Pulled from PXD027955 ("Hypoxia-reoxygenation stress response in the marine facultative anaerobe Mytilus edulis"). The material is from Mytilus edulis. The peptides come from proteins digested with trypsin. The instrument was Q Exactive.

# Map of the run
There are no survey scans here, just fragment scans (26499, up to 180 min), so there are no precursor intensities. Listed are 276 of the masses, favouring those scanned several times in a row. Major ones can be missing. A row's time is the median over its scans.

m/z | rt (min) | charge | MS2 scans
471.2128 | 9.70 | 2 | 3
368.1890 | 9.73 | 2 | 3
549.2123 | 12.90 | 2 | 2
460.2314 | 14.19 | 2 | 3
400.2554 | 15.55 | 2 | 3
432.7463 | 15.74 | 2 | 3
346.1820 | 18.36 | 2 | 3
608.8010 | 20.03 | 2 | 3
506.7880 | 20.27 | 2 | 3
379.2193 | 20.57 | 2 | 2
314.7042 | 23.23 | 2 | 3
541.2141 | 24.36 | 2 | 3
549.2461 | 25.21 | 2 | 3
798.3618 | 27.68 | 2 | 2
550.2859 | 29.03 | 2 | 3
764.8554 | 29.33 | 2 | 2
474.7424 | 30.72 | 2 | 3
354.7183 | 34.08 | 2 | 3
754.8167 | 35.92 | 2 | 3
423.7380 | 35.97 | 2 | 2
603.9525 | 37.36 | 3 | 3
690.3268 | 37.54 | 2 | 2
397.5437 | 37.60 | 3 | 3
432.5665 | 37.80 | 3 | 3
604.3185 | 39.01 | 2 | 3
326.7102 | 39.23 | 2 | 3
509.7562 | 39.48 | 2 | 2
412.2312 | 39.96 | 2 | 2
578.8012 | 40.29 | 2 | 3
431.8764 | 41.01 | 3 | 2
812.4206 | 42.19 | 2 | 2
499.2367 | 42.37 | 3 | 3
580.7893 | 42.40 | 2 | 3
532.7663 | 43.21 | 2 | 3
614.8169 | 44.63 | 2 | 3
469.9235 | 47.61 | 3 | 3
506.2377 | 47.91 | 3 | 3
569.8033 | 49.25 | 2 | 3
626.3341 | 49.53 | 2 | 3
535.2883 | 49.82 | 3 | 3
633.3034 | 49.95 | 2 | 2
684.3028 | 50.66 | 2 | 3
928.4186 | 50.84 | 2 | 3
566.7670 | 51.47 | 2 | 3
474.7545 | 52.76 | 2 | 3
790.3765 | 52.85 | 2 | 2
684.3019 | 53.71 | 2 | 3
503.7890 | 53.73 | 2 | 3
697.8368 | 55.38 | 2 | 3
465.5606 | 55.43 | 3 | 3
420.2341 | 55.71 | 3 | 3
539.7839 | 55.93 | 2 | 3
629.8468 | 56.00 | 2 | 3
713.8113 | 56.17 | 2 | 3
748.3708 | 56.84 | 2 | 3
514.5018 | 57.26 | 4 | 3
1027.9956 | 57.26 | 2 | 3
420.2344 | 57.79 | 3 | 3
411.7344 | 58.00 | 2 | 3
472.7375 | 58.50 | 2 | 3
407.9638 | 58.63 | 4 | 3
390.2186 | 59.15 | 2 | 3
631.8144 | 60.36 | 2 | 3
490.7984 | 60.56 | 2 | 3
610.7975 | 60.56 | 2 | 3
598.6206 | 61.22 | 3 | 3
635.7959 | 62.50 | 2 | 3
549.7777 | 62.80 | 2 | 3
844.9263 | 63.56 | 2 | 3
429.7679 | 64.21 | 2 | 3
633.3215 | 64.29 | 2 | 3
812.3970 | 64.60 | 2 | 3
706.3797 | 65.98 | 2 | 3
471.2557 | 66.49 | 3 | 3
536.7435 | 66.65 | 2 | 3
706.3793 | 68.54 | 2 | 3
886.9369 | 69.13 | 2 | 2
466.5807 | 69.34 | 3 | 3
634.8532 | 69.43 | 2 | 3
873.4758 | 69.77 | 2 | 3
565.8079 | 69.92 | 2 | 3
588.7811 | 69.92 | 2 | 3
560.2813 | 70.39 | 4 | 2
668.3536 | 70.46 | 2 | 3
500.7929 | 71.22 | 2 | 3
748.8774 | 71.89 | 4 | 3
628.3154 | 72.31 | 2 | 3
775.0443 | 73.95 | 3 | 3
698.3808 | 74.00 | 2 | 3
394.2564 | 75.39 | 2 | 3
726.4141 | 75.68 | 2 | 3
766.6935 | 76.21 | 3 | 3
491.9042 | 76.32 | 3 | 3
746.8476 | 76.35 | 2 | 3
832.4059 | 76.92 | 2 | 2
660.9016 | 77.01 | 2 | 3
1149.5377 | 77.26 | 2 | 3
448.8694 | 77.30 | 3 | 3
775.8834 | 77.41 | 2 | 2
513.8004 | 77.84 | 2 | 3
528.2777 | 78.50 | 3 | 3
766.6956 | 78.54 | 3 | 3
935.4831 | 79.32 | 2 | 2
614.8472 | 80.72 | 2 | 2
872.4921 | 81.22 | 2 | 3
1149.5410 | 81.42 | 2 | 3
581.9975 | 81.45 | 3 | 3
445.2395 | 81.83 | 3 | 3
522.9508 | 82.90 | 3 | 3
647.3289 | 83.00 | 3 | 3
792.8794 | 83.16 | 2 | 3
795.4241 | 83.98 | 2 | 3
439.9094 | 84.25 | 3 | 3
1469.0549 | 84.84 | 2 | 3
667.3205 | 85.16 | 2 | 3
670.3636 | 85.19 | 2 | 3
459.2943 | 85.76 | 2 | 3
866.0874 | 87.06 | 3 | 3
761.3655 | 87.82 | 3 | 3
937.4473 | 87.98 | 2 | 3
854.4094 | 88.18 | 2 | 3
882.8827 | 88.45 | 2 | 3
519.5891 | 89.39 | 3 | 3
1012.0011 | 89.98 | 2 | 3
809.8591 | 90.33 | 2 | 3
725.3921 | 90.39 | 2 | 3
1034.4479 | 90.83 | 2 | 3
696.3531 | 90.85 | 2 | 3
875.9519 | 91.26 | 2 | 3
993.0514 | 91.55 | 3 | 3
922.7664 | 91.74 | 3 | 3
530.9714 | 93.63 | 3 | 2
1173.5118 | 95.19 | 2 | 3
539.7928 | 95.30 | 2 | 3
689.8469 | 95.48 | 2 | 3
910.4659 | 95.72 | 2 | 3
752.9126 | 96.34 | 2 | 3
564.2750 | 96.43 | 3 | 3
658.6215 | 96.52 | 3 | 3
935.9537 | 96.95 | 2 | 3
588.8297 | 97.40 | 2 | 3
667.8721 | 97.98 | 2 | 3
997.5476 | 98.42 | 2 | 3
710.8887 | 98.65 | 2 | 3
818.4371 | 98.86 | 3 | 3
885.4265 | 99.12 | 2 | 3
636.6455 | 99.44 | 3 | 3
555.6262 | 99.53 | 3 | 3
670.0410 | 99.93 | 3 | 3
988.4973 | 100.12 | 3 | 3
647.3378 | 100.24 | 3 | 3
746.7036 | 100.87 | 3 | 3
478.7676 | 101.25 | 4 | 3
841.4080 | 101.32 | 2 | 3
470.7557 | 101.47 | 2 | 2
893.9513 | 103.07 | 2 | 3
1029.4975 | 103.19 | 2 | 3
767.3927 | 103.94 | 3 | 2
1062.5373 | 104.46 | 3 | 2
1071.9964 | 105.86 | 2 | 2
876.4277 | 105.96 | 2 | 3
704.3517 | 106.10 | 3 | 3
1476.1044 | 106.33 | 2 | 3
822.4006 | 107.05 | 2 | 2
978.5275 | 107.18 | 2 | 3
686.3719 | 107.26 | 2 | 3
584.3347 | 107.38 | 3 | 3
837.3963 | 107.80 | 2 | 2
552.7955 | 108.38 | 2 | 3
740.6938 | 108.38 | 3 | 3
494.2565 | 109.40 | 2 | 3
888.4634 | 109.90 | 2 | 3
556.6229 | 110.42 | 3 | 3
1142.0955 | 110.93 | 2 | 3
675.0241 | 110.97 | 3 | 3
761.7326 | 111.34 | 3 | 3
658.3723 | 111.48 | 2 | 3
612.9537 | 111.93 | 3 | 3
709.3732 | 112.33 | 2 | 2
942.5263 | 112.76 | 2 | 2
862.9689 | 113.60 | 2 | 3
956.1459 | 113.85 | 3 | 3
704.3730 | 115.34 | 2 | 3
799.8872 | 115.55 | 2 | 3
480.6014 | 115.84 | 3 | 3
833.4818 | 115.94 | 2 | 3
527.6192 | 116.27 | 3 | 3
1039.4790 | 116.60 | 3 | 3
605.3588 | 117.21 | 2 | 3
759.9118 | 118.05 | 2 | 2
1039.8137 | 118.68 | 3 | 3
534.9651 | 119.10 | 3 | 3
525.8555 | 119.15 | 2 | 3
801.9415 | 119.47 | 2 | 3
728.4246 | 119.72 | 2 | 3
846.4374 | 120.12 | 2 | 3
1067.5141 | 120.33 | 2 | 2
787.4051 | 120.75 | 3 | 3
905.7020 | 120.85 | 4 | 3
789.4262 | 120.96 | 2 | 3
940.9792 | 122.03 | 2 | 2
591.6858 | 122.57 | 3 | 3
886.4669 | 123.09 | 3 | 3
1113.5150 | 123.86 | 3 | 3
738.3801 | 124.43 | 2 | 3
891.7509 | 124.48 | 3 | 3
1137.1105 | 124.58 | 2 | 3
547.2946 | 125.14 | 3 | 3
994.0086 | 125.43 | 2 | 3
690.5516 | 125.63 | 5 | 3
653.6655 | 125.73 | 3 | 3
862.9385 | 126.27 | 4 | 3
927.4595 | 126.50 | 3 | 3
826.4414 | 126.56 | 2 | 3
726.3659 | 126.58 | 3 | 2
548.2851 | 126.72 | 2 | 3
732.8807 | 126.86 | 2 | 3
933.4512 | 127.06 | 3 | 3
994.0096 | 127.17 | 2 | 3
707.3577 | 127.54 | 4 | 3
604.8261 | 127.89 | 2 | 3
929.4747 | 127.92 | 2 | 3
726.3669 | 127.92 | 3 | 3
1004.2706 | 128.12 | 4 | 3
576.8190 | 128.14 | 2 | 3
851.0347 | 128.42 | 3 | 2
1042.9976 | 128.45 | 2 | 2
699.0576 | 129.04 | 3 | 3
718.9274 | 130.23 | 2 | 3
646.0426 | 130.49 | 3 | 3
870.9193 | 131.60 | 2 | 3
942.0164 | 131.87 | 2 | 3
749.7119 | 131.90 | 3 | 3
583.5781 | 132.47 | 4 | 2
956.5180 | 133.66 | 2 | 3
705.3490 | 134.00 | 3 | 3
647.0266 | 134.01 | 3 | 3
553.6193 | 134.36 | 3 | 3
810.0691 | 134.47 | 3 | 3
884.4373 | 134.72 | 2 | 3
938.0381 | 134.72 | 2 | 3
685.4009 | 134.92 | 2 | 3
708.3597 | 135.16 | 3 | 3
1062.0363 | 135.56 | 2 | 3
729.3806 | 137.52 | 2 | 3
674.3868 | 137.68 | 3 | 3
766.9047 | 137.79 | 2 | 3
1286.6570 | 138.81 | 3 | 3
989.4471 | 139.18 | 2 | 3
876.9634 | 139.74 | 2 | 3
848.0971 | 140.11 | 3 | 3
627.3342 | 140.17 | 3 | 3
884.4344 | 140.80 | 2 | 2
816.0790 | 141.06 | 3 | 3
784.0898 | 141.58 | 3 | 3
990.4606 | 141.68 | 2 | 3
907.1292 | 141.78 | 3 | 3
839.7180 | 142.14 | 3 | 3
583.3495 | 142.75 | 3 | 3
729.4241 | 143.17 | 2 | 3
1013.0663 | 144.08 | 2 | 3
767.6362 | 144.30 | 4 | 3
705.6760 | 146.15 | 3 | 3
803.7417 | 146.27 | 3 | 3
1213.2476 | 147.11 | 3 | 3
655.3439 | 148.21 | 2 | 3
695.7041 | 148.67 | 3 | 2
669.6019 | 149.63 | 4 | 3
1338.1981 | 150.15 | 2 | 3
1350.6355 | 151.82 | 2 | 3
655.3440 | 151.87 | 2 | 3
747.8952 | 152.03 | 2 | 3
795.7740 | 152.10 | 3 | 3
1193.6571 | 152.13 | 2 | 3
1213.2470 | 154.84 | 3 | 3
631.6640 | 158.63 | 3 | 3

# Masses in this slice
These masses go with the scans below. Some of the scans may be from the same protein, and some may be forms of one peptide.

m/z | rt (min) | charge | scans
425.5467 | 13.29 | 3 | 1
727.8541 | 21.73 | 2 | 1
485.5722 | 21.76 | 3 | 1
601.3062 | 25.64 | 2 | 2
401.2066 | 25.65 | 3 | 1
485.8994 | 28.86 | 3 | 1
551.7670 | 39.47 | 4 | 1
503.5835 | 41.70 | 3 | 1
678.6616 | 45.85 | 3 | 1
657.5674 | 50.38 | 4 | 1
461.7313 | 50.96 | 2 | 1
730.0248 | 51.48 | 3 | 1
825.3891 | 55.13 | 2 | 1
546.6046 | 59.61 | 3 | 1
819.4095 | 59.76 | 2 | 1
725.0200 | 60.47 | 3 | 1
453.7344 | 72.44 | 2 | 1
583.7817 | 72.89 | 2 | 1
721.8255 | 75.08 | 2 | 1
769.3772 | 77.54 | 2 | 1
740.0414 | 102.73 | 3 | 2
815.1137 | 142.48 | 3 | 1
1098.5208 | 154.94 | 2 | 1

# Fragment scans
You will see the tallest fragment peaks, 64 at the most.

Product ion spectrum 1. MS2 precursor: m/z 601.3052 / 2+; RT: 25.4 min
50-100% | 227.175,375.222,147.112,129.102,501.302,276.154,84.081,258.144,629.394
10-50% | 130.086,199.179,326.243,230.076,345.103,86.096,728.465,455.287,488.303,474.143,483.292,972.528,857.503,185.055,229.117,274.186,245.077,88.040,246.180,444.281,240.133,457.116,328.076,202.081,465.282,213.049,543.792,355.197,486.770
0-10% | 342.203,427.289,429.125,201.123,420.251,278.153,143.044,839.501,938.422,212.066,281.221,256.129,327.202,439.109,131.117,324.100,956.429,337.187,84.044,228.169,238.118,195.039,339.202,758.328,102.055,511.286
Proposed peptide: DNDEVKGPTVK, 99%
From: Tyrosine-protein kinase (MEDL_6393, A0A8S3Q462)
Peak labels: 84.044 immonium E-H2O, 84.081 immonium K-NH3, 88.040 a1, 102.055 immonium E, 129.102 y1-H2O, 130.086 y1-NH3, 147.112 y1, 201.123 int TV, 202.081 a2, 212.066 b2-H2O, 213.049 b2-NH3, 228.169 y2-H2O, 229.117 int EV, 230.076 b2, 238.118 int GPT-H2O, 245.077 int DE, 246.180 y2, 256.129 int GPT, 328.076 b3-NH3, 345.103 b3, 355.197 int GPTV, 420.251 y8-H2O++, 444.281 y4, 457.116 b4-NH3, 474.143 b4, 483.292 y5-H2O, 486.770 y9++, 501.302 y5, 543.792 y10++, 629.394 y6, 728.465 y7, 758.328 b7, 839.501 y8-H2O, 857.503 y8, 938.422 b9-H2O, 956.429 b9, 972.528 y9

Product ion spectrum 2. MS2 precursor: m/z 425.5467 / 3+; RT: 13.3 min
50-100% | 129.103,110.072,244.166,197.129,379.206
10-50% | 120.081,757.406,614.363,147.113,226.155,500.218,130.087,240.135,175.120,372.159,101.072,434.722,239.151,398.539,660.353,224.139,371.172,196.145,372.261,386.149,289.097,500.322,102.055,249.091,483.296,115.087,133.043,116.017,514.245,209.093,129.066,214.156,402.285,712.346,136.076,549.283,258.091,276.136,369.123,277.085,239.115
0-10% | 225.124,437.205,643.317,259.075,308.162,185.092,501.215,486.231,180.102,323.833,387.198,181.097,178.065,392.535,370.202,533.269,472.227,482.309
Proposed peptide: QLM[+15.9949]EPC[+57.0215]QKPK, 99%
From: Tyrosine-protein kinase (MEDL_6393, A0A8S3Q462)
Peak labels: 101.072 a1, 102.055 immonium E, 129.103 y1-H2O, 130.087 y1-NH3, 133.043 immonium C(cam), 147.113 y1, 214.156 a2, 224.139 b2-H2O, 225.124 b2-NH3, 226.155 y2-H2O, 244.166 y2, 371.172 b3-H2O, 372.159 b3-NH3, 372.261 y3, 379.206 y6++, 386.149 int PC[+57.0215]Q, 434.722 y7-H2O++, 482.309 y4-H2O, 483.296 y4-NH3, 500.218 b4-H2O, 500.322 y4, 514.245 int PC[+57.0215]QK, 643.317 y5-NH3, 660.353 y5, 757.406 y6

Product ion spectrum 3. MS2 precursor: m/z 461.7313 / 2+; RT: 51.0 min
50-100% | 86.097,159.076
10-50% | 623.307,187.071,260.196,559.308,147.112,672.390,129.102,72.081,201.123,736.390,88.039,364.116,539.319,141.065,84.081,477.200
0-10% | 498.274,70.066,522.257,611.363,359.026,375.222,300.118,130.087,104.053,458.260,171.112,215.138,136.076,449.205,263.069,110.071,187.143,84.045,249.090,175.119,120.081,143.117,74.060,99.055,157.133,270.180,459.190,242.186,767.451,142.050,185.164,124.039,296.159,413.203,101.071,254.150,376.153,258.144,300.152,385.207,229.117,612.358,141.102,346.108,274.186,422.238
Proposed peptide: DALTM[+15.9949]DIK, 99%
From: Tyrosine-protein kinase (MEDL_6393, A0A8S3Q462)
Peak labels: 74.060 immonium T, 84.081 immonium K-NH3, 86.097 immonium L/I, 88.039 a1, 104.053 immonium M, 129.102 y1-H2O, 130.087 y1-NH3, 147.112 y1, 159.076 a2, 187.071 b2, 187.143 int LT-CO, 201.123 int DI-CO, 215.138 int LT, 229.117 int DI, 242.186 y2-H2O, 249.090 int TM[+15.9949], 260.196 y2, 263.069 int M[+15.9949]D, 300.152 b3, 346.108 int TM[+15.9949]D-H2O, 364.116 int TM[+15.9949]D, 375.222 y3, 376.153 int M[+15.9949]DI, 458.260 y4-CH4SO, 477.200 int LTM[+15.9949]D, 522.257 y4, 559.308 y5-CH4SO, 623.307 y5, 672.390 y6-CH4SO, 736.390 y6

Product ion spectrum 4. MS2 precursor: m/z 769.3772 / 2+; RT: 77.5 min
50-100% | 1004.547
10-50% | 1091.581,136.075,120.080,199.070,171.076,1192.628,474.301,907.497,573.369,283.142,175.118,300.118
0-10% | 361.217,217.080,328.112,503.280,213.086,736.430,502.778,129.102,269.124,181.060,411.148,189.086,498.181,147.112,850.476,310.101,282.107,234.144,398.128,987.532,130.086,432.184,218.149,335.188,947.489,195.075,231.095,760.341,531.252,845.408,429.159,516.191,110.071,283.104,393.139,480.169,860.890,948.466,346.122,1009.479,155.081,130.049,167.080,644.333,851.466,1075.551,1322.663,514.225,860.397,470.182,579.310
Proposed peptide: ESETSPGNYVLSVR, 99%
From: Tyrosine-protein kinase (MEDL_6393, A0A8S3Q462)
Peak labels: 136.075 immonium Y, 155.081 int PG, 175.118 y1, 189.086 a2, 199.070 b2-H2O, 213.086 int ET-H2O, 217.080 b2, 231.095 int ET, 269.124 int PGN, 328.112 b3-H2O, 346.122 b3, 361.217 y3, 429.159 b4-H2O, 432.184 int PGNY, 474.301 y4, 502.778 y9++, 503.280 y9++ isotope, 516.191 b5-H2O, 531.252 int PGNYV, 573.369 y5, 644.333 int PGNYVL, 736.430 y6, 850.476 y7, 907.497 y8, 987.532 y9-NH3, 1004.547 y9, 1091.581 y10, 1192.628 y11

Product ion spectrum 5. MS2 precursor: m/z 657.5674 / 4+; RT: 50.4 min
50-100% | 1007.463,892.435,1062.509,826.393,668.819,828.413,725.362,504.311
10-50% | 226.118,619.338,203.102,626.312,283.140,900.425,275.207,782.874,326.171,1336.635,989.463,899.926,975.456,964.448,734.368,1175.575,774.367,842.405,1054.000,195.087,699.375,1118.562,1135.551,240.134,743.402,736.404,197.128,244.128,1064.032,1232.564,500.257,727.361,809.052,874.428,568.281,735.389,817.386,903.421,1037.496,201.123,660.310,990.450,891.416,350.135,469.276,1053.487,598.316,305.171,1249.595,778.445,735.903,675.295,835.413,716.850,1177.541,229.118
Proposed peptide: TTGDKPVEFSDLSNKN[+0.9840]GTDDTQKK via the M+1 peak, 90%
From: Tyrosine-protein kinase (MEDL_6393, A0A8S3Q462)
Peak labels: 197.128 int PV, 201.123 int LS, 203.102 b2, 229.118 int VE, 244.128 int DK, 275.207 y2, 326.171 int PVE, 350.135 int FSD, 504.311 y4, 568.281 y10++, 619.338 y5, 660.310 y12-NH3++, 668.819 y12++, 675.295 int PVEFSD, 699.375 b7, 716.850 y13-NH3++, 725.362 y13++, 734.368 y6, 774.367 y14-NH3++, 782.874 y14++, 817.386 y15-H2O++, 826.393 y15++, 828.413 b8, 835.413 y7, 842.405 y23+++, 874.428 y8-H2O, 891.416 y16-NH3++, 892.435 y8, 899.926 y16++, 900.425 y16++ isotope, 964.448 y17++, 989.463 y9-H2O, 1007.463 y9, 1054.000 y19-NH3++, 1062.509 b10, 1135.551 y10, 1177.541 b11, 1232.564 y11-NH3, 1249.595 y11, 1336.635 y12

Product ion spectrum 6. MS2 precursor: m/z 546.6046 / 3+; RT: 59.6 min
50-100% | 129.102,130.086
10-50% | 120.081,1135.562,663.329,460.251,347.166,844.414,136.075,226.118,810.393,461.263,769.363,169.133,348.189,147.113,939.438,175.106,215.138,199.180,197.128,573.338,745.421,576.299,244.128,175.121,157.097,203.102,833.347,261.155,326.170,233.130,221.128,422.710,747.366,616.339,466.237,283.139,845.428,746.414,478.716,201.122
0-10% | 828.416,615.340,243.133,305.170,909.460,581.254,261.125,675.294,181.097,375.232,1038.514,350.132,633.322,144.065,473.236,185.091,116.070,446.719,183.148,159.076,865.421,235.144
Proposed peptide: TTGDKPVEFSDLSNK, 99%
From: Tyrosine-protein kinase (MEDL_6393, A0A8S3Q462)
Peak labels: 120.081 immonium F, 129.102 y1-H2O, 130.086 y1-NH3, 147.113 y1, 175.106 a2, 185.091 b2-H2O, 203.102 b2, 244.128 y2-NH3, 261.155 y2, 326.170 int PVE, 348.189 y3, 350.132 int FSD, 461.263 y4, 473.236 int PVEF, 576.299 y5, 663.329 y6, 675.294 int PVEFSD, 810.393 y7, 828.416 b8, 939.438 y8, 1038.514 y9, 1135.562 y10

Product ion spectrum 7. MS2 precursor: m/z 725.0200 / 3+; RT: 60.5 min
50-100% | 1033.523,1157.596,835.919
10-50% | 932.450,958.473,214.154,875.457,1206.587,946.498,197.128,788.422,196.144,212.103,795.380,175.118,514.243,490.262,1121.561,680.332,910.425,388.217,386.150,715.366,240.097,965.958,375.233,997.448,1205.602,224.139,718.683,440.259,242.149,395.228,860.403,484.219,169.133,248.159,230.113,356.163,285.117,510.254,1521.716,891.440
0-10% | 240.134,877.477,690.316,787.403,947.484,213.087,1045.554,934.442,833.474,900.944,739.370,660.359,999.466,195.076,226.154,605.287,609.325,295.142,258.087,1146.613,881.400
Proposed peptide: QLMEPC[+57.0215]QKPKPVMDDLSR via the M+1 peak, 90%
From: Tyrosine-protein kinase (MEDL_6393, A0A8S3Q462)
Peak labels: 175.118 y1, 214.154 a2, 224.139 b2-H2O, 242.149 b2, 356.163 b3-NH3, 375.233 y3, 386.150 int PC[+57.0215]Q, 484.219 b4-H2O, 490.262 y4, 514.243 int PC[+57.0215]QK, 605.287 y5, 718.683 parent-H2O+++, 787.403 y13++, 835.919 y14++, 891.440 y15-H2O++, 932.450 y8, 965.958 y16++, 997.448 b8-H2O, 999.466 b17++, 1157.596 y10

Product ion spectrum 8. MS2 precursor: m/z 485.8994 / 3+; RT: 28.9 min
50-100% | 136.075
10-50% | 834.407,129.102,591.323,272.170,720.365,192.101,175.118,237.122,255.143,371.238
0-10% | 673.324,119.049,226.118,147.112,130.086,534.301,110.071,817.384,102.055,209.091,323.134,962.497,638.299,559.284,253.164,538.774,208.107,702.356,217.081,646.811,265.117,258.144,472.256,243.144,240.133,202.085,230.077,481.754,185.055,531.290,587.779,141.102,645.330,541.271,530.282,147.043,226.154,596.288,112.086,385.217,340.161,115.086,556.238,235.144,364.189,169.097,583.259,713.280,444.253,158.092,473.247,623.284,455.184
Proposed peptide: YTN[+0.9840]NKNEGYVPR, 95%
From: Tyrosine-protein kinase (MEDL_6393, A0A8S3Q462)
Peak labels: 102.055 immonium E, 112.086 immonium R-NH3, 136.075 immonium Y, 158.092 y1-NH3, 175.118 y1, 217.081 int TN[+0.9840], 230.077 int N[+0.9840]N, 237.122 a2, 243.144 int NK, 255.143 y2-NH3, 265.117 b2, 272.170 y2, 371.238 y3, 481.754 y8++, 534.301 y4, 538.774 y9++, 587.779 y10-NH3++, 591.323 y5, 596.288 y10++, 638.299 y11-NH3++, 646.811 y11++, 702.356 y6-H2O, 720.365 y6, 817.384 y7-NH3, 834.407 y7, 962.497 y8

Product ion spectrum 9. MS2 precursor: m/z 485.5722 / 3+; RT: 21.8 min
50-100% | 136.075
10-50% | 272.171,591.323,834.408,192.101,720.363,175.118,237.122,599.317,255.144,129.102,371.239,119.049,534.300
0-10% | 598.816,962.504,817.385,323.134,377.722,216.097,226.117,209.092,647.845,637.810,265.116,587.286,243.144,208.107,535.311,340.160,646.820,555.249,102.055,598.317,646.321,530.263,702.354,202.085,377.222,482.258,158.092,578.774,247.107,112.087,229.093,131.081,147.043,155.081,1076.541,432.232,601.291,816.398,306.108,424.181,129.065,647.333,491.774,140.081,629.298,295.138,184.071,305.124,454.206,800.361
Against scan 8, the neutral mass is about 0.98 Da lighter. Recurring here: scan 8's y1, y2, y3, y4, y5, y6, y7 and y8. Moved by the same mass, divided by the ion's charge: that scan's y11++ to 646.321.
Proposed peptide: YTNNKNEGYVPR, 99%
From: Tyrosine-protein kinase (MEDL_6393, A0A8S3Q462)
Peak labels: 102.055 immonium E, 112.087 immonium R-NH3, 136.075 immonium Y, 158.092 y1-NH3, 175.118 y1, 216.097 int TN, 229.093 int NN, 237.122 a2, 243.144 int NK, 247.107 b2-H2O, 255.144 y2-NH3, 265.116 b2, 272.171 y2, 371.239 y3, 424.181 b7-NH3++, 530.263 y9-NH3++, 534.300 y4, 587.286 y10-NH3++, 591.323 y5, 637.810 y11-NH3++, 646.321 y11++, 646.820 y11++ isotope, 702.354 y6-H2O, 720.363 y6, 816.398 y7-H2O, 817.385 y7-NH3, 834.408 y7, 962.504 y8, 1076.541 y9

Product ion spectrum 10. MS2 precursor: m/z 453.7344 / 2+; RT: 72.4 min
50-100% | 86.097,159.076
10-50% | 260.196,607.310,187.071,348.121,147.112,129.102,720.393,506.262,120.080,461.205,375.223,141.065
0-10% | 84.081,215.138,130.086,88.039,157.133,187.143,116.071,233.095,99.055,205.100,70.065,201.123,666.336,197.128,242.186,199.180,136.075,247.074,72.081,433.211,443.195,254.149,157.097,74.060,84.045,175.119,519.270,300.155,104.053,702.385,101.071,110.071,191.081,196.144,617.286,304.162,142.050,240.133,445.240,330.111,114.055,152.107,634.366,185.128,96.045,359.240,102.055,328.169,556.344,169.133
Compared with scan 3, the neutral mass is about 15.99 Da lighter. Recurring here: scan 3's b2, b3, y1, y2 and y3. Moved by the same mass: that scan's y4 to 506.262, y5 to 607.310, y6 to 720.393.
Proposed peptide: DALTMDIK, 99%
From: Tyrosine-protein kinase (MEDL_6393, A0A8S3Q462)
Peak labels: 74.060 immonium T, 84.081 immonium K-NH3, 86.097 immonium L/I, 88.039 a1, 104.053 immonium M, 129.102 y1-H2O, 130.086 y1-NH3, 147.112 y1, 157.133 int AL-CO, 159.076 a2, 185.128 int AL, 187.071 b2, 187.143 int LT-CO, 197.128 int LT-H2O, 205.100 int TM-CO, 215.138 int LT, 233.095 int TM, 242.186 y2-H2O, 247.074 int MD, 260.196 y2, 300.155 b3, 304.162 y5++, 330.111 int TMD-H2O, 348.121 int TMD, 375.223 y3, 461.205 int LTMD, 506.262 y4, 607.310 y5, 702.385 y6-H2O, 720.393 y6

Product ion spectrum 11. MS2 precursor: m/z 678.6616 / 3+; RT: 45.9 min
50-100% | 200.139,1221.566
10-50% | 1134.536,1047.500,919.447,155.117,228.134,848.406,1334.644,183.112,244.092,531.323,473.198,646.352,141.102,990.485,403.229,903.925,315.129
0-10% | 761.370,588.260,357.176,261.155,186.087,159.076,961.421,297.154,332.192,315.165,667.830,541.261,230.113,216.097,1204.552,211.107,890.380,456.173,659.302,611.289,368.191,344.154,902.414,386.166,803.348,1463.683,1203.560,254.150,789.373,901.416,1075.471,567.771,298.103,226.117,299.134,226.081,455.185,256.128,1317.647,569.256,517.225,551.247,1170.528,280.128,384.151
Proposed peptide: NISAANELSSGAASDDKAANK, 99%
From: Tyrosine-protein kinase (MEDL_6393, A0A8S3Q462)
Peak labels: 159.076 int SA, 186.087 int AN, 200.139 a2, 211.107 b2-NH3, 216.097 int SGA, 226.081 int NE-H2O, 228.134 b2, 230.113 int SAA, 244.092 int NE, 261.155 y2, 297.154 b3-H2O, 315.129 int ANE, 315.165 b3, 332.192 y3, 344.154 int SAAN, 357.176 int NEL, 368.191 b4-H2O, 386.166 int AANE, 403.229 y4, 531.323 y5, 567.771 y12++, 611.289 y13++, 646.352 y6, 667.830 y14++, 761.370 y7, 789.373 y16++, 848.406 y8, 902.414 y9-NH3, 903.925 y19++, 919.447 y9, 990.485 y10, 1047.500 y11, 1134.536 y12, 1203.560 y13-H2O, 1204.552 y13-NH3, 1221.566 y13, 1334.644 y14, 1463.683 y15

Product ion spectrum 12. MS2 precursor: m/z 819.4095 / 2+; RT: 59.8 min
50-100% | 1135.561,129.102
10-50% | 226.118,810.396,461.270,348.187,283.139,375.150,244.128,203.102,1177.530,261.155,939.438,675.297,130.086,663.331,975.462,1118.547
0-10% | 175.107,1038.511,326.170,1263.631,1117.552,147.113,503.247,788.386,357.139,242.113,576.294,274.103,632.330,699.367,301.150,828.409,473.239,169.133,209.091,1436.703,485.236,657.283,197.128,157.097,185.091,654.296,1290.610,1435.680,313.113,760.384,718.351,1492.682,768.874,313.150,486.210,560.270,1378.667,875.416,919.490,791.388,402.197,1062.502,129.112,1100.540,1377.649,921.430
Same neutral mass as scan 6, in a different charge state and at about the same time. Recurring here: that scan's y3, y4, y5, y6, y7, y8, y9 and y10.
Proposed peptide: TTGDKPVEFSDLSNK, 90%
From: Tyrosine-protein kinase (MEDL_6393, A0A8S3Q462)
Peak labels: 129.102 y1-H2O, 130.086 y1-NH3, 147.113 y1, 169.133 int PV-CO, 175.107 a2, 185.091 b2-H2O, 197.128 int PV, 203.102 b2, 242.113 b3-H2O, 244.128 y2-NH3, 261.155 y2, 274.103 int TGD, 301.150 int GDK, 326.170 int PVE, 348.187 y3, 357.139 b4-H2O, 375.150 b4, 402.197 int TGDK, 461.270 y4, 473.239 int PVEF, 485.236 b5-H2O, 486.210 b5-NH3, 503.247 b5, 560.270 int PVEFS, 576.294 y5, 632.330 y11++, 663.331 y6, 675.297 int PVEFSD, 699.367 b7, 718.351 y13++, 768.874 y14++, 810.396 y7, 828.409 b8, 921.430 y8-H2O, 939.438 y8, 975.462 b9, 1038.511 y9, 1062.502 b10, 1117.552 y10-H2O, 1118.547 y10-NH3, 1135.561 y10, 1177.530 b11, 1290.610 b12, 1377.649 b13, 1378.667 y12, 1435.680 y13

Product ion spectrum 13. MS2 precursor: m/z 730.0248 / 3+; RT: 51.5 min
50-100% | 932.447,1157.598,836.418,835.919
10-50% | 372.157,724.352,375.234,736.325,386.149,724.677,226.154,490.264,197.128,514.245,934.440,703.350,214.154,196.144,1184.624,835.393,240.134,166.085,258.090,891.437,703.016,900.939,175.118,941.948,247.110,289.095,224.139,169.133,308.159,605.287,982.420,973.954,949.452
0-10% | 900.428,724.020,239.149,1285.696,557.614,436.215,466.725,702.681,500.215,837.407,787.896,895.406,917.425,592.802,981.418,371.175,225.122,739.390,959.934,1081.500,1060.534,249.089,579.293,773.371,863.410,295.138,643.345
Relative to scan 2, this peptide measures about 913.43 Da heavier. Shifted by that mass, divided by the ion's charge: that scan's y1 to 1060.534 (y9 here), y2 to 1157.598 (y10 here), y3 to 1285.696 (y11 here), y6++ to 835.919 (y14++ here).
Proposed peptide: QLM[+15.9949]EPC[+57.0215]QKPKPVMDDLSR, 99%
From: Tyrosine-protein kinase (MEDL_6393, A0A8S3Q462)
Peak labels: 169.133 int PV-CO, 175.118 y1, 197.128 int PV, 214.154 a2, 224.139 b2-H2O, 225.122 b2-NH3, 226.154 int KP, 258.090 int PC[+57.0215], 289.095 int C[+57.0215]Q, 371.175 b3-H2O, 372.157 b3-NH3, 375.234 y3, 386.149 int PC[+57.0215]Q, 466.725 y8++, 490.264 y4, 500.215 b4-H2O, 514.245 int PC[+57.0215]QK, 579.293 y10++, 605.287 y5, 643.345 y11++, 724.020 parent-H2O+++, 724.352 parent-NH3+++, 736.325 y6, 739.390 int PC[+57.0215]QKPK, 835.393 y7, 835.919 y14++, 836.418 y14++ isotope, 891.437 y15-H2O++, 900.428 y15++, 932.447 y8, 973.954 y16++, 1060.534 y9, 1157.598 y10, 1285.696 y11

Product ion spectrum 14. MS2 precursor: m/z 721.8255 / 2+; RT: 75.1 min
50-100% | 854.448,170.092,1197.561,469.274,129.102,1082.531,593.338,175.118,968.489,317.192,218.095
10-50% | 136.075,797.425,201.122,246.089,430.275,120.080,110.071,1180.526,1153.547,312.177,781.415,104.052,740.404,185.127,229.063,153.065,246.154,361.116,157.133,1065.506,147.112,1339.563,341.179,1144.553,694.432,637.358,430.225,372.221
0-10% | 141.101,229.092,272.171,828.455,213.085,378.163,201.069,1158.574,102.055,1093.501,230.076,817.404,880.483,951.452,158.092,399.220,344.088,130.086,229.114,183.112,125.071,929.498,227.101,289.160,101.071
Proposed peptide: NMDNNGGFYIAAR, 99%
From: Tyrosine-protein kinase (MEDL_6393, A0A8S3Q462)
Peak labels: 104.052 immonium M, 120.080 immonium F, 136.075 immonium Y, 157.133 int IA-CO, 158.092 y1-NH3, 175.118 y1, 185.127 int IA, 218.095 a2, 229.063 b2-NH3, 229.092 int NN, 230.076 int DN, 246.089 b2, 246.154 y2, 317.192 y3, 344.088 b3-NH3, 361.116 b3, 399.220 y7++, 430.275 y4, 593.338 y5, 740.404 y6, 797.425 y7, 854.448 y8, 968.489 y9, 1065.506 y10-NH3, 1082.531 y10, 1180.526 y11-NH3, 1197.561 y11

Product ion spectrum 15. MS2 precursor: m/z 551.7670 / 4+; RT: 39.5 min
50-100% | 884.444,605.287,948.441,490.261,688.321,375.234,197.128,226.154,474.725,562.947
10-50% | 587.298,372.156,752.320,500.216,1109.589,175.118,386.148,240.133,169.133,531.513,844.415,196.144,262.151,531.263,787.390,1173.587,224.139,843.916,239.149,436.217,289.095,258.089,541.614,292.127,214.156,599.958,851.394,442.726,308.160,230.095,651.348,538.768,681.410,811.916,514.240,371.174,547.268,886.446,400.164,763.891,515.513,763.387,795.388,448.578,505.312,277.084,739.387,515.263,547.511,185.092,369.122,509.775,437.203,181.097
Relative to scan 13, this peptide measures about 15.99 Da heavier. Shared peaks include that scan's y1, y3, y4 and y5. Shifted by that mass, divided by the ion's charge: scan 13's y6 to 752.320, y7 to 851.394, y8 to 948.441, y8++ to 474.725, y10 to 1173.587.
Proposed peptide: QLM[+15.9949]EPC[+57.0215]QKPKPVM[+15.9949]DDLSR, 99%
From: Tyrosine-protein kinase (MEDL_6393, A0A8S3Q462)
Peak labels: 169.133 int PV-CO, 175.118 y1, 197.128 int PV, 214.156 a2, 224.139 b2-H2O, 226.154 int KP, 230.095 int PC[+57.0215]-CO, 258.089 int PC[+57.0215], 262.151 y2, 277.084 int M[+15.9949]E, 289.095 int C[+57.0215]Q, 371.174 b3-H2O, 372.156 b3-NH3, 375.234 y3, 386.148 int PC[+57.0215]Q, 442.726 y8-CH4SO++, 474.725 y8++, 490.261 y4, 500.216 b4-H2O, 514.240 int PC[+57.0215]QK, 538.768 y9++, 547.268 parent-H2O++++, 547.511 parent-NH3++++, 562.947 y14+++, 587.298 y10++, 605.287 y5, 651.348 y11++, 688.321 y6-CH4SO, 739.387 int PC[+57.0215]QKPK, 752.320 y6, 763.387 y13-CH4SO++, 763.891 y13-CH4SO++ isotope, 787.390 y7-CH4SO, 795.388 y13++, 811.916 y14-CH4SO++, 843.916 y14++, 844.415 y14++ isotope, 851.394 y7, 884.444 y8-CH4SO, 948.441 y8, 1109.589 y10-CH4SO, 1173.587 y10

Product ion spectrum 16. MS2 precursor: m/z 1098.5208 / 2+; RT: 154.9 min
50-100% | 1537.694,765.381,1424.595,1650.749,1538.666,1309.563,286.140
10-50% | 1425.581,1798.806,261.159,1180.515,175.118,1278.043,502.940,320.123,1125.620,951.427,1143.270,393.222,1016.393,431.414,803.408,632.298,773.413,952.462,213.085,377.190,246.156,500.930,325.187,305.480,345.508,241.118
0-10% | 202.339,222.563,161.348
Proposed peptide: GDLLFLLDENDADWWFAR, 99%
From: Tyrosine-protein kinase (MEDL_6393, A0A8S3Q462)
Peak labels: 175.118 y1, 246.156 y2, 261.159 int LF, 286.140 b3, 393.222 y3, 765.381 y5, 1180.515 y9, 1309.563 y10, 1424.595 y11, 1537.694 y12, 1650.749 y13

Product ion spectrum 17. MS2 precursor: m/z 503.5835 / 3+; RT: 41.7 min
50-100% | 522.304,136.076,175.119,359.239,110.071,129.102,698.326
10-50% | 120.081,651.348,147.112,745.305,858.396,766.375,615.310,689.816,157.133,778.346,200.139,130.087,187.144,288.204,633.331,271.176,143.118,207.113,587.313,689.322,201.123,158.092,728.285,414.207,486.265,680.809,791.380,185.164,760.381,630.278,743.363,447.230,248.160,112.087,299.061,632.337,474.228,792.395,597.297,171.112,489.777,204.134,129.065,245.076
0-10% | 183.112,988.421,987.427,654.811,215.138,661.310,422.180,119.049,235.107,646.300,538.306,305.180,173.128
Proposed peptide: ISREEQDEYAIR, 99%
From: acetyl-CoA C-acetyltransferase (MEDL_23607, A0A8S3RLH2)
Peak labels: 112.087 immonium R-NH3, 136.076 immonium Y, 158.092 y1-NH3, 173.128 a2, 175.119 y1, 183.112 b2-H2O, 201.123 b2, 207.113 int YA-CO, 235.107 int YA, 245.076 int DE, 271.176 y2-NH3, 288.204 y2, 359.239 y3, 486.265 b4, 522.304 y4, 587.313 a5, 597.297 b5-H2O, 615.310 b5, 633.331 y5-H2O, 646.300 y10-NH3++, 651.348 y5, 654.811 y10++, 689.322 y11-H2O++, 689.816 y11-NH3++, 698.326 y11++, 743.363 b6, 766.375 y6, 858.396 b7, 987.427 b8

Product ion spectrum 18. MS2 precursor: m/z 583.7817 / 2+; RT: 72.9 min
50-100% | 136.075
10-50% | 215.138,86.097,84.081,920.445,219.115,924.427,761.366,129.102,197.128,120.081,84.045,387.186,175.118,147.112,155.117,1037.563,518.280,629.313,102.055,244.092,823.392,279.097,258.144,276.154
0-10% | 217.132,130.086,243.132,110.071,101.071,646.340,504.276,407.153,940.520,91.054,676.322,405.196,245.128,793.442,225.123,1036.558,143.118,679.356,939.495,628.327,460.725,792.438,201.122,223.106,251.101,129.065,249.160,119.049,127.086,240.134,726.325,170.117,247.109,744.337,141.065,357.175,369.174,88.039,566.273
Proposed peptide: ELYDQLEEK, 99%
From: Uncharacterized protein (MEDL_31903, A0A8S3SAZ6)
Peak labels: 84.045 immonium E-H2O, 84.081 immonium K-NH3, 86.097 immonium L/I, 88.039 immonium D, 101.071 immonium Q, 102.055 a1, 129.102 y1-H2O, 130.086 y1-NH3, 136.075 immonium Y, 147.112 y1, 215.138 a2, 225.123 b2-H2O, 243.132 b2, 244.092 int DQ, 251.101 int YD-CO, 258.144 y2-H2O, 276.154 y2, 279.097 int YD, 357.175 int DQL, 387.186 y3-H2O, 405.196 y3, 407.153 int YDQ, 518.280 y4, 628.327 y5-H2O, 629.313 y5-NH3, 646.340 y5, 744.337 y6-NH3, 761.366 y6, 924.427 y7

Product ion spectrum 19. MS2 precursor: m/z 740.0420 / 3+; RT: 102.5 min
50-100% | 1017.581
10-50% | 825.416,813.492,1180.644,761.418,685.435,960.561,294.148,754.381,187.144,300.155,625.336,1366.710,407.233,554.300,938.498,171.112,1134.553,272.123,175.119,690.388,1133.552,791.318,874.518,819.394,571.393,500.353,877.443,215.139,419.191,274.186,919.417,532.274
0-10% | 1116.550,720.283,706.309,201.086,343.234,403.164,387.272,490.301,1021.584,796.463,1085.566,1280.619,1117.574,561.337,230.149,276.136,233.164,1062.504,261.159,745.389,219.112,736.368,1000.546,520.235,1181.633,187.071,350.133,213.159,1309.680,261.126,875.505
Proposed peptide: TLKPGTM[+15.9949]STEAFLAEAFIM[+15.9949]K, 99%
From: Tyrosine-protein kinase (MEDL_6393, A0A8S3Q462)
Peak labels: 187.144 a2, 215.139 b2, 230.149 y2-CH4SO, 272.123 int AEA, 276.136 y2-H2O, 294.148 y2, 343.234 b3, 403.164 int PGTM[+15.9949], 407.233 y3, 419.191 int AEAF, 490.301 y4-CH4SO, 554.300 y4, 561.337 y5-CH4SO, 625.336 y5, 736.368 y6-H2O, 745.389 b7, 754.381 y6, 761.418 y7-CH4SO, 825.416 y7, 938.498 y8, 1062.504 b10, 1085.566 y9, 1133.552 b11, 1134.553 b11 isotope, 1280.619 b12
Probable second peptide in the scan: LGEYGFQNALIVR/2 at m/z 740.40, with 171.112 b2, 175.119 y1, 274.186 y2, 300.155 b3, 387.272 y3, 500.353 y4, 520.235 b5, 571.393 y5, 685.435 y6, 813.492 y7, 960.561 y8, 1017.581 y9, 1180.644 y10, 1309.680 y11, 1366.710 y12

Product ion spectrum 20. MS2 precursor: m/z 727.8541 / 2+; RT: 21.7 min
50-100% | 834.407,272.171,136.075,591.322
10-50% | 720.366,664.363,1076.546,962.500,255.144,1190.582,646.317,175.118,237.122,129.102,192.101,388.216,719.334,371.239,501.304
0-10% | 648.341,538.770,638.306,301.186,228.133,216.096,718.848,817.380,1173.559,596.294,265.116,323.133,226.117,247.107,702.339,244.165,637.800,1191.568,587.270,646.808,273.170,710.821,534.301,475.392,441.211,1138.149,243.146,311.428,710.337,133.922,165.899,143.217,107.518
The same neutral mass as scan 9, in a different charge state and at about the same time. Shared peaks include that scan's y3, y4, y5, y6, y7, y8, y9 and y11++.
Proposed peptide: YTNNKNEGYVPR, 99%
From: Tyrosine-protein kinase (MEDL_6393, A0A8S3Q462)
Peak labels: 136.075 immonium Y, 175.118 y1, 216.096 int TN, 237.122 a2, 243.146 int NK, 247.107 b2-H2O, 255.144 y2-NH3, 265.116 b2, 272.171 y2, 371.239 y3, 534.301 y4, 538.770 y9++, 591.322 y5, 637.800 y11-NH3++, 638.306 y11-NH3++ isotope, 646.317 y11++, 718.848 parent-H2O++, 719.334 parent-NH3++, 720.366 y6, 817.380 y7-NH3, 834.407 y7, 962.500 y8, 1076.546 y9, 1173.559 y10-NH3, 1190.582 y10

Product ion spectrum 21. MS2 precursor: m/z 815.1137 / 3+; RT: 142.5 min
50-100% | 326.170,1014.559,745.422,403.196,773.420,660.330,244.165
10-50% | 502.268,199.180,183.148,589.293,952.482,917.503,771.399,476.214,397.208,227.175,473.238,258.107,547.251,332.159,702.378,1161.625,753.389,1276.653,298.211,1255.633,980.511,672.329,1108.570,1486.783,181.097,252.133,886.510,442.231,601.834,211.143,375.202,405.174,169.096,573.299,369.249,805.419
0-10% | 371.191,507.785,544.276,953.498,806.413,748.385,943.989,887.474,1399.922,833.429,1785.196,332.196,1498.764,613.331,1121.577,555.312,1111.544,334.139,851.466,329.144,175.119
Proposed peptide: IIAFADAAIAPIDFPTAPAYAVPK, 99%
From: acetyl-CoA C-acetyltransferase (MEDL_23607, A0A8S3RLH2)
Peak labels: 199.180 a2, 227.175 b2, 244.165 y2, 258.107 int ADA, 298.211 b3, 326.170 int PID, 329.144 int ADAA, 332.159 int PAY, 332.196 int IAF, 334.139 int FAD, 371.191 int DAAI, 397.208 int APID, 403.196 int APAY, 405.174 int AFAD, 473.238 int PIDF, 502.268 int PAYAV, 507.785 y10++, 613.331 b6-H2O, 702.378 b7, 745.422 y7, 773.420 b8, 886.510 b9, 917.503 y9, 1014.559 y10, 1161.625 y11, 1276.653 y12, 1486.783 y14

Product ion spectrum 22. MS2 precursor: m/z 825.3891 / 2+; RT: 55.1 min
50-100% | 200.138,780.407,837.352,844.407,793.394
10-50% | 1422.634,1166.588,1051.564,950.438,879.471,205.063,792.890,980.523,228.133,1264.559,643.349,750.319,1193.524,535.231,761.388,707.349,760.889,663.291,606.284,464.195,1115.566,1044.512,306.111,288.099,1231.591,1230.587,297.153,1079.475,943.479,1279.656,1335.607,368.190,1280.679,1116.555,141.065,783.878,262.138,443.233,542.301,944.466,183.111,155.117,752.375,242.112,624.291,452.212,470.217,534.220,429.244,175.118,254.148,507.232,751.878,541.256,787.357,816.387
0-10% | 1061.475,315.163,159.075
Compared with scan 11, the neutral mass is about 384.20 Da lighter. The peaks in common include scan 11's b2 and b3. Moved by the same mass: scan 11's y8 to 464.195 (y4 here), y11 to 663.291 (y7 here), y12 to 750.319 (y8 here), y13 to 837.352 (y9 here), y14 to 950.438 (y10 here).
Proposed peptide: NISAANELSSGAASDDK, 90%
From: Tyrosine-protein kinase (MEDL_6393, A0A8S3Q462)
Peak labels: 200.138 a2, 228.133 b2, 262.138 y2, 297.153 b3-H2O, 315.163 b3, 368.190 b4-H2O, 464.195 y4, 535.231 y5, 663.291 y7, 750.319 y8, 816.387 parent-H2O++, 837.352 y9, 950.438 y10, 1061.475 y11-H2O, 1079.475 y11, 1193.524 y12, 1264.559 y13, 1335.607 y14, 1422.634 y15
Probable second peptide in the scan: M[+15.9949]GTLDATVHTVM[+15.9949]ANR/2 at m/z 824.89, with 175.118 y1, 205.063 b2, 306.111 b3, 507.232 y4, 534.220 b5, 707.349 y6, 844.407 y7, 1230.587 y11

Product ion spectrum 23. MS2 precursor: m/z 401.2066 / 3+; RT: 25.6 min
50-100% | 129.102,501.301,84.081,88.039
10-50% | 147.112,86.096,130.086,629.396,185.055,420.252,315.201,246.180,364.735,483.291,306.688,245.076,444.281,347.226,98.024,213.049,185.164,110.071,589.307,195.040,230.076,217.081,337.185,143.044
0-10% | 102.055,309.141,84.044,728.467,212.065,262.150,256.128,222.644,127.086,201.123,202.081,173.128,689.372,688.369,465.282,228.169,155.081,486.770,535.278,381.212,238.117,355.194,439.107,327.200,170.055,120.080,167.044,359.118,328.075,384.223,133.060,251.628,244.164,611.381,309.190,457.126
Same neutral mass as scan 1, in a different charge state and at about the same time. Recurring here: that scan's b2, y1, y2, y4, y5, y6, y7 and y9++.
Proposed peptide: DNDEVKGPTVK, 99%
From: Tyrosine-protein kinase (MEDL_6393, A0A8S3Q462)
Peak labels: 84.044 immonium E-H2O, 84.081 immonium K-NH3, 88.039 a1, 102.055 immonium E, 127.086 int GP-CO, 129.102 y1-H2O, 130.086 y1-NH3, 147.112 y1, 155.081 int GP, 173.128 int TV-CO, 201.123 int TV, 202.081 a2, 212.065 b2-H2O, 213.049 b2-NH3, 217.081 int DE-CO, 222.644 y4++, 228.169 y2-H2O, 230.076 b2, 238.117 int GPT-H2O, 245.076 int DE, 246.180 y2, 256.128 int GPT, 306.688 y6-NH3++, 315.201 y6++, 328.075 b3-NH3, 347.226 y3, 355.194 int GPTV, 359.118 int NDE, 364.735 y7++, 384.223 int KGPT, 420.252 y8-H2O++, 444.281 y4, 483.291 y5-H2O, 486.770 y9++, 501.301 y5, 535.278 y10-NH3++, 611.381 y6-H2O, 629.396 y6, 728.467 y7

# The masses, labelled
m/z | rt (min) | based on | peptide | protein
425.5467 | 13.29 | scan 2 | QLM[+15.9949]EPC[+57.0215]QKPK | Tyrosine-protein kinase (A0A8S3Q462)
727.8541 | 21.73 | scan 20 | YTNNKNEGYVPR | Tyrosine-protein kinase (A0A8S3Q462)
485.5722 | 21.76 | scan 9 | YTNNKNEGYVPR | Tyrosine-protein kinase (A0A8S3Q462)
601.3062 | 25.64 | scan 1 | DNDEVKGPTVK | Tyrosine-protein kinase (A0A8S3Q462)
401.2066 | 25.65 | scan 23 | DNDEVKGPTVK | Tyrosine-protein kinase (A0A8S3Q462)
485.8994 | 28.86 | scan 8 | YTN[+0.9840]NKNEGYVPR | Tyrosine-protein kinase (A0A8S3Q462)
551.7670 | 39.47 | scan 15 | QLM[+15.9949]EPC[+57.0215]QKPKPVM[+15.9949]DDLSR | Tyrosine-protein kinase (A0A8S3Q462)
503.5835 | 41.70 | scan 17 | ISREEQDEYAIR | acetyl-CoA C-acetyltransferase (A0A8S3RLH2)
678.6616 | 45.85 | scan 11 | NISAANELSSGAASDDKAANK | Tyrosine-protein kinase (A0A8S3Q462)
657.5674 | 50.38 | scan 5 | TTGDKPVEFSDLSNKN[+0.9840]GTDDTQKK via the M+1 peak | Tyrosine-protein kinase (A0A8S3Q462)
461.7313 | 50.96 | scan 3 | DALTM[+15.9949]DIK | Tyrosine-protein kinase (A0A8S3Q462)
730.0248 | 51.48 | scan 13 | QLM[+15.9949]EPC[+57.0215]QKPKPVMDDLSR | Tyrosine-protein kinase (A0A8S3Q462)
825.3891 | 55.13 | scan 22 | NISAANELSSGAASDDK | Tyrosine-protein kinase (A0A8S3Q462)
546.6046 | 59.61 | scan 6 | TTGDKPVEFSDLSNK | Tyrosine-protein kinase (A0A8S3Q462)
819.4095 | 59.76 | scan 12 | TTGDKPVEFSDLSNK | Tyrosine-protein kinase (A0A8S3Q462)
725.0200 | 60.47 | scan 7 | QLMEPC[+57.0215]QKPKPVMDDLSR via the M+1 peak | Tyrosine-protein kinase (A0A8S3Q462)
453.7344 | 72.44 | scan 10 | DALTMDIK | Tyrosine-protein kinase (A0A8S3Q462)
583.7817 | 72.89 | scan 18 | ELYDQLEEK | Uncharacterized protein (A0A8S3SAZ6)
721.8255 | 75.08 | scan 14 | NMDNNGGFYIAAR | Tyrosine-protein kinase (A0A8S3Q462)
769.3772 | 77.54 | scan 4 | ESETSPGNYVLSVR | Tyrosine-protein kinase (A0A8S3Q462)
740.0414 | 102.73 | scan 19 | TLKPGTM[+15.9949]STEAFLAEAFIM[+15.9949]K | Tyrosine-protein kinase (A0A8S3Q462)
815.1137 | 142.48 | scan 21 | IIAFADAAIAPIDFPTAPAYAVPK | acetyl-CoA C-acetyltransferase (A0A8S3RLH2)
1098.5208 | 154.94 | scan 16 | GDLLFLLDENDADWWFAR | Tyrosine-protein kinase (A0A8S3Q462)

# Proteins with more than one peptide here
- Scans 1, 2, 3, 4, 5, 6, 7, 8, 9, 10, 11, 12, 13, 14, 15, 16, 19, 20, 22 and 23: 13 peptides of Tyrosine-protein kinase (MEDL_6393, A0A8S3Q462). These scans cover residues 8-31, 45-65, 87-104, 110-121, 163-187, 193-205, 228-245, 256-263 and 287-306 of its 525 residues.
- Scans 17 and 21: 2 peptides of acetyl-CoA C-acetyltransferase (MEDL_23607, A0A8S3RLH2). These scans cover residues 190-201 and 295-318 of its 410 residues.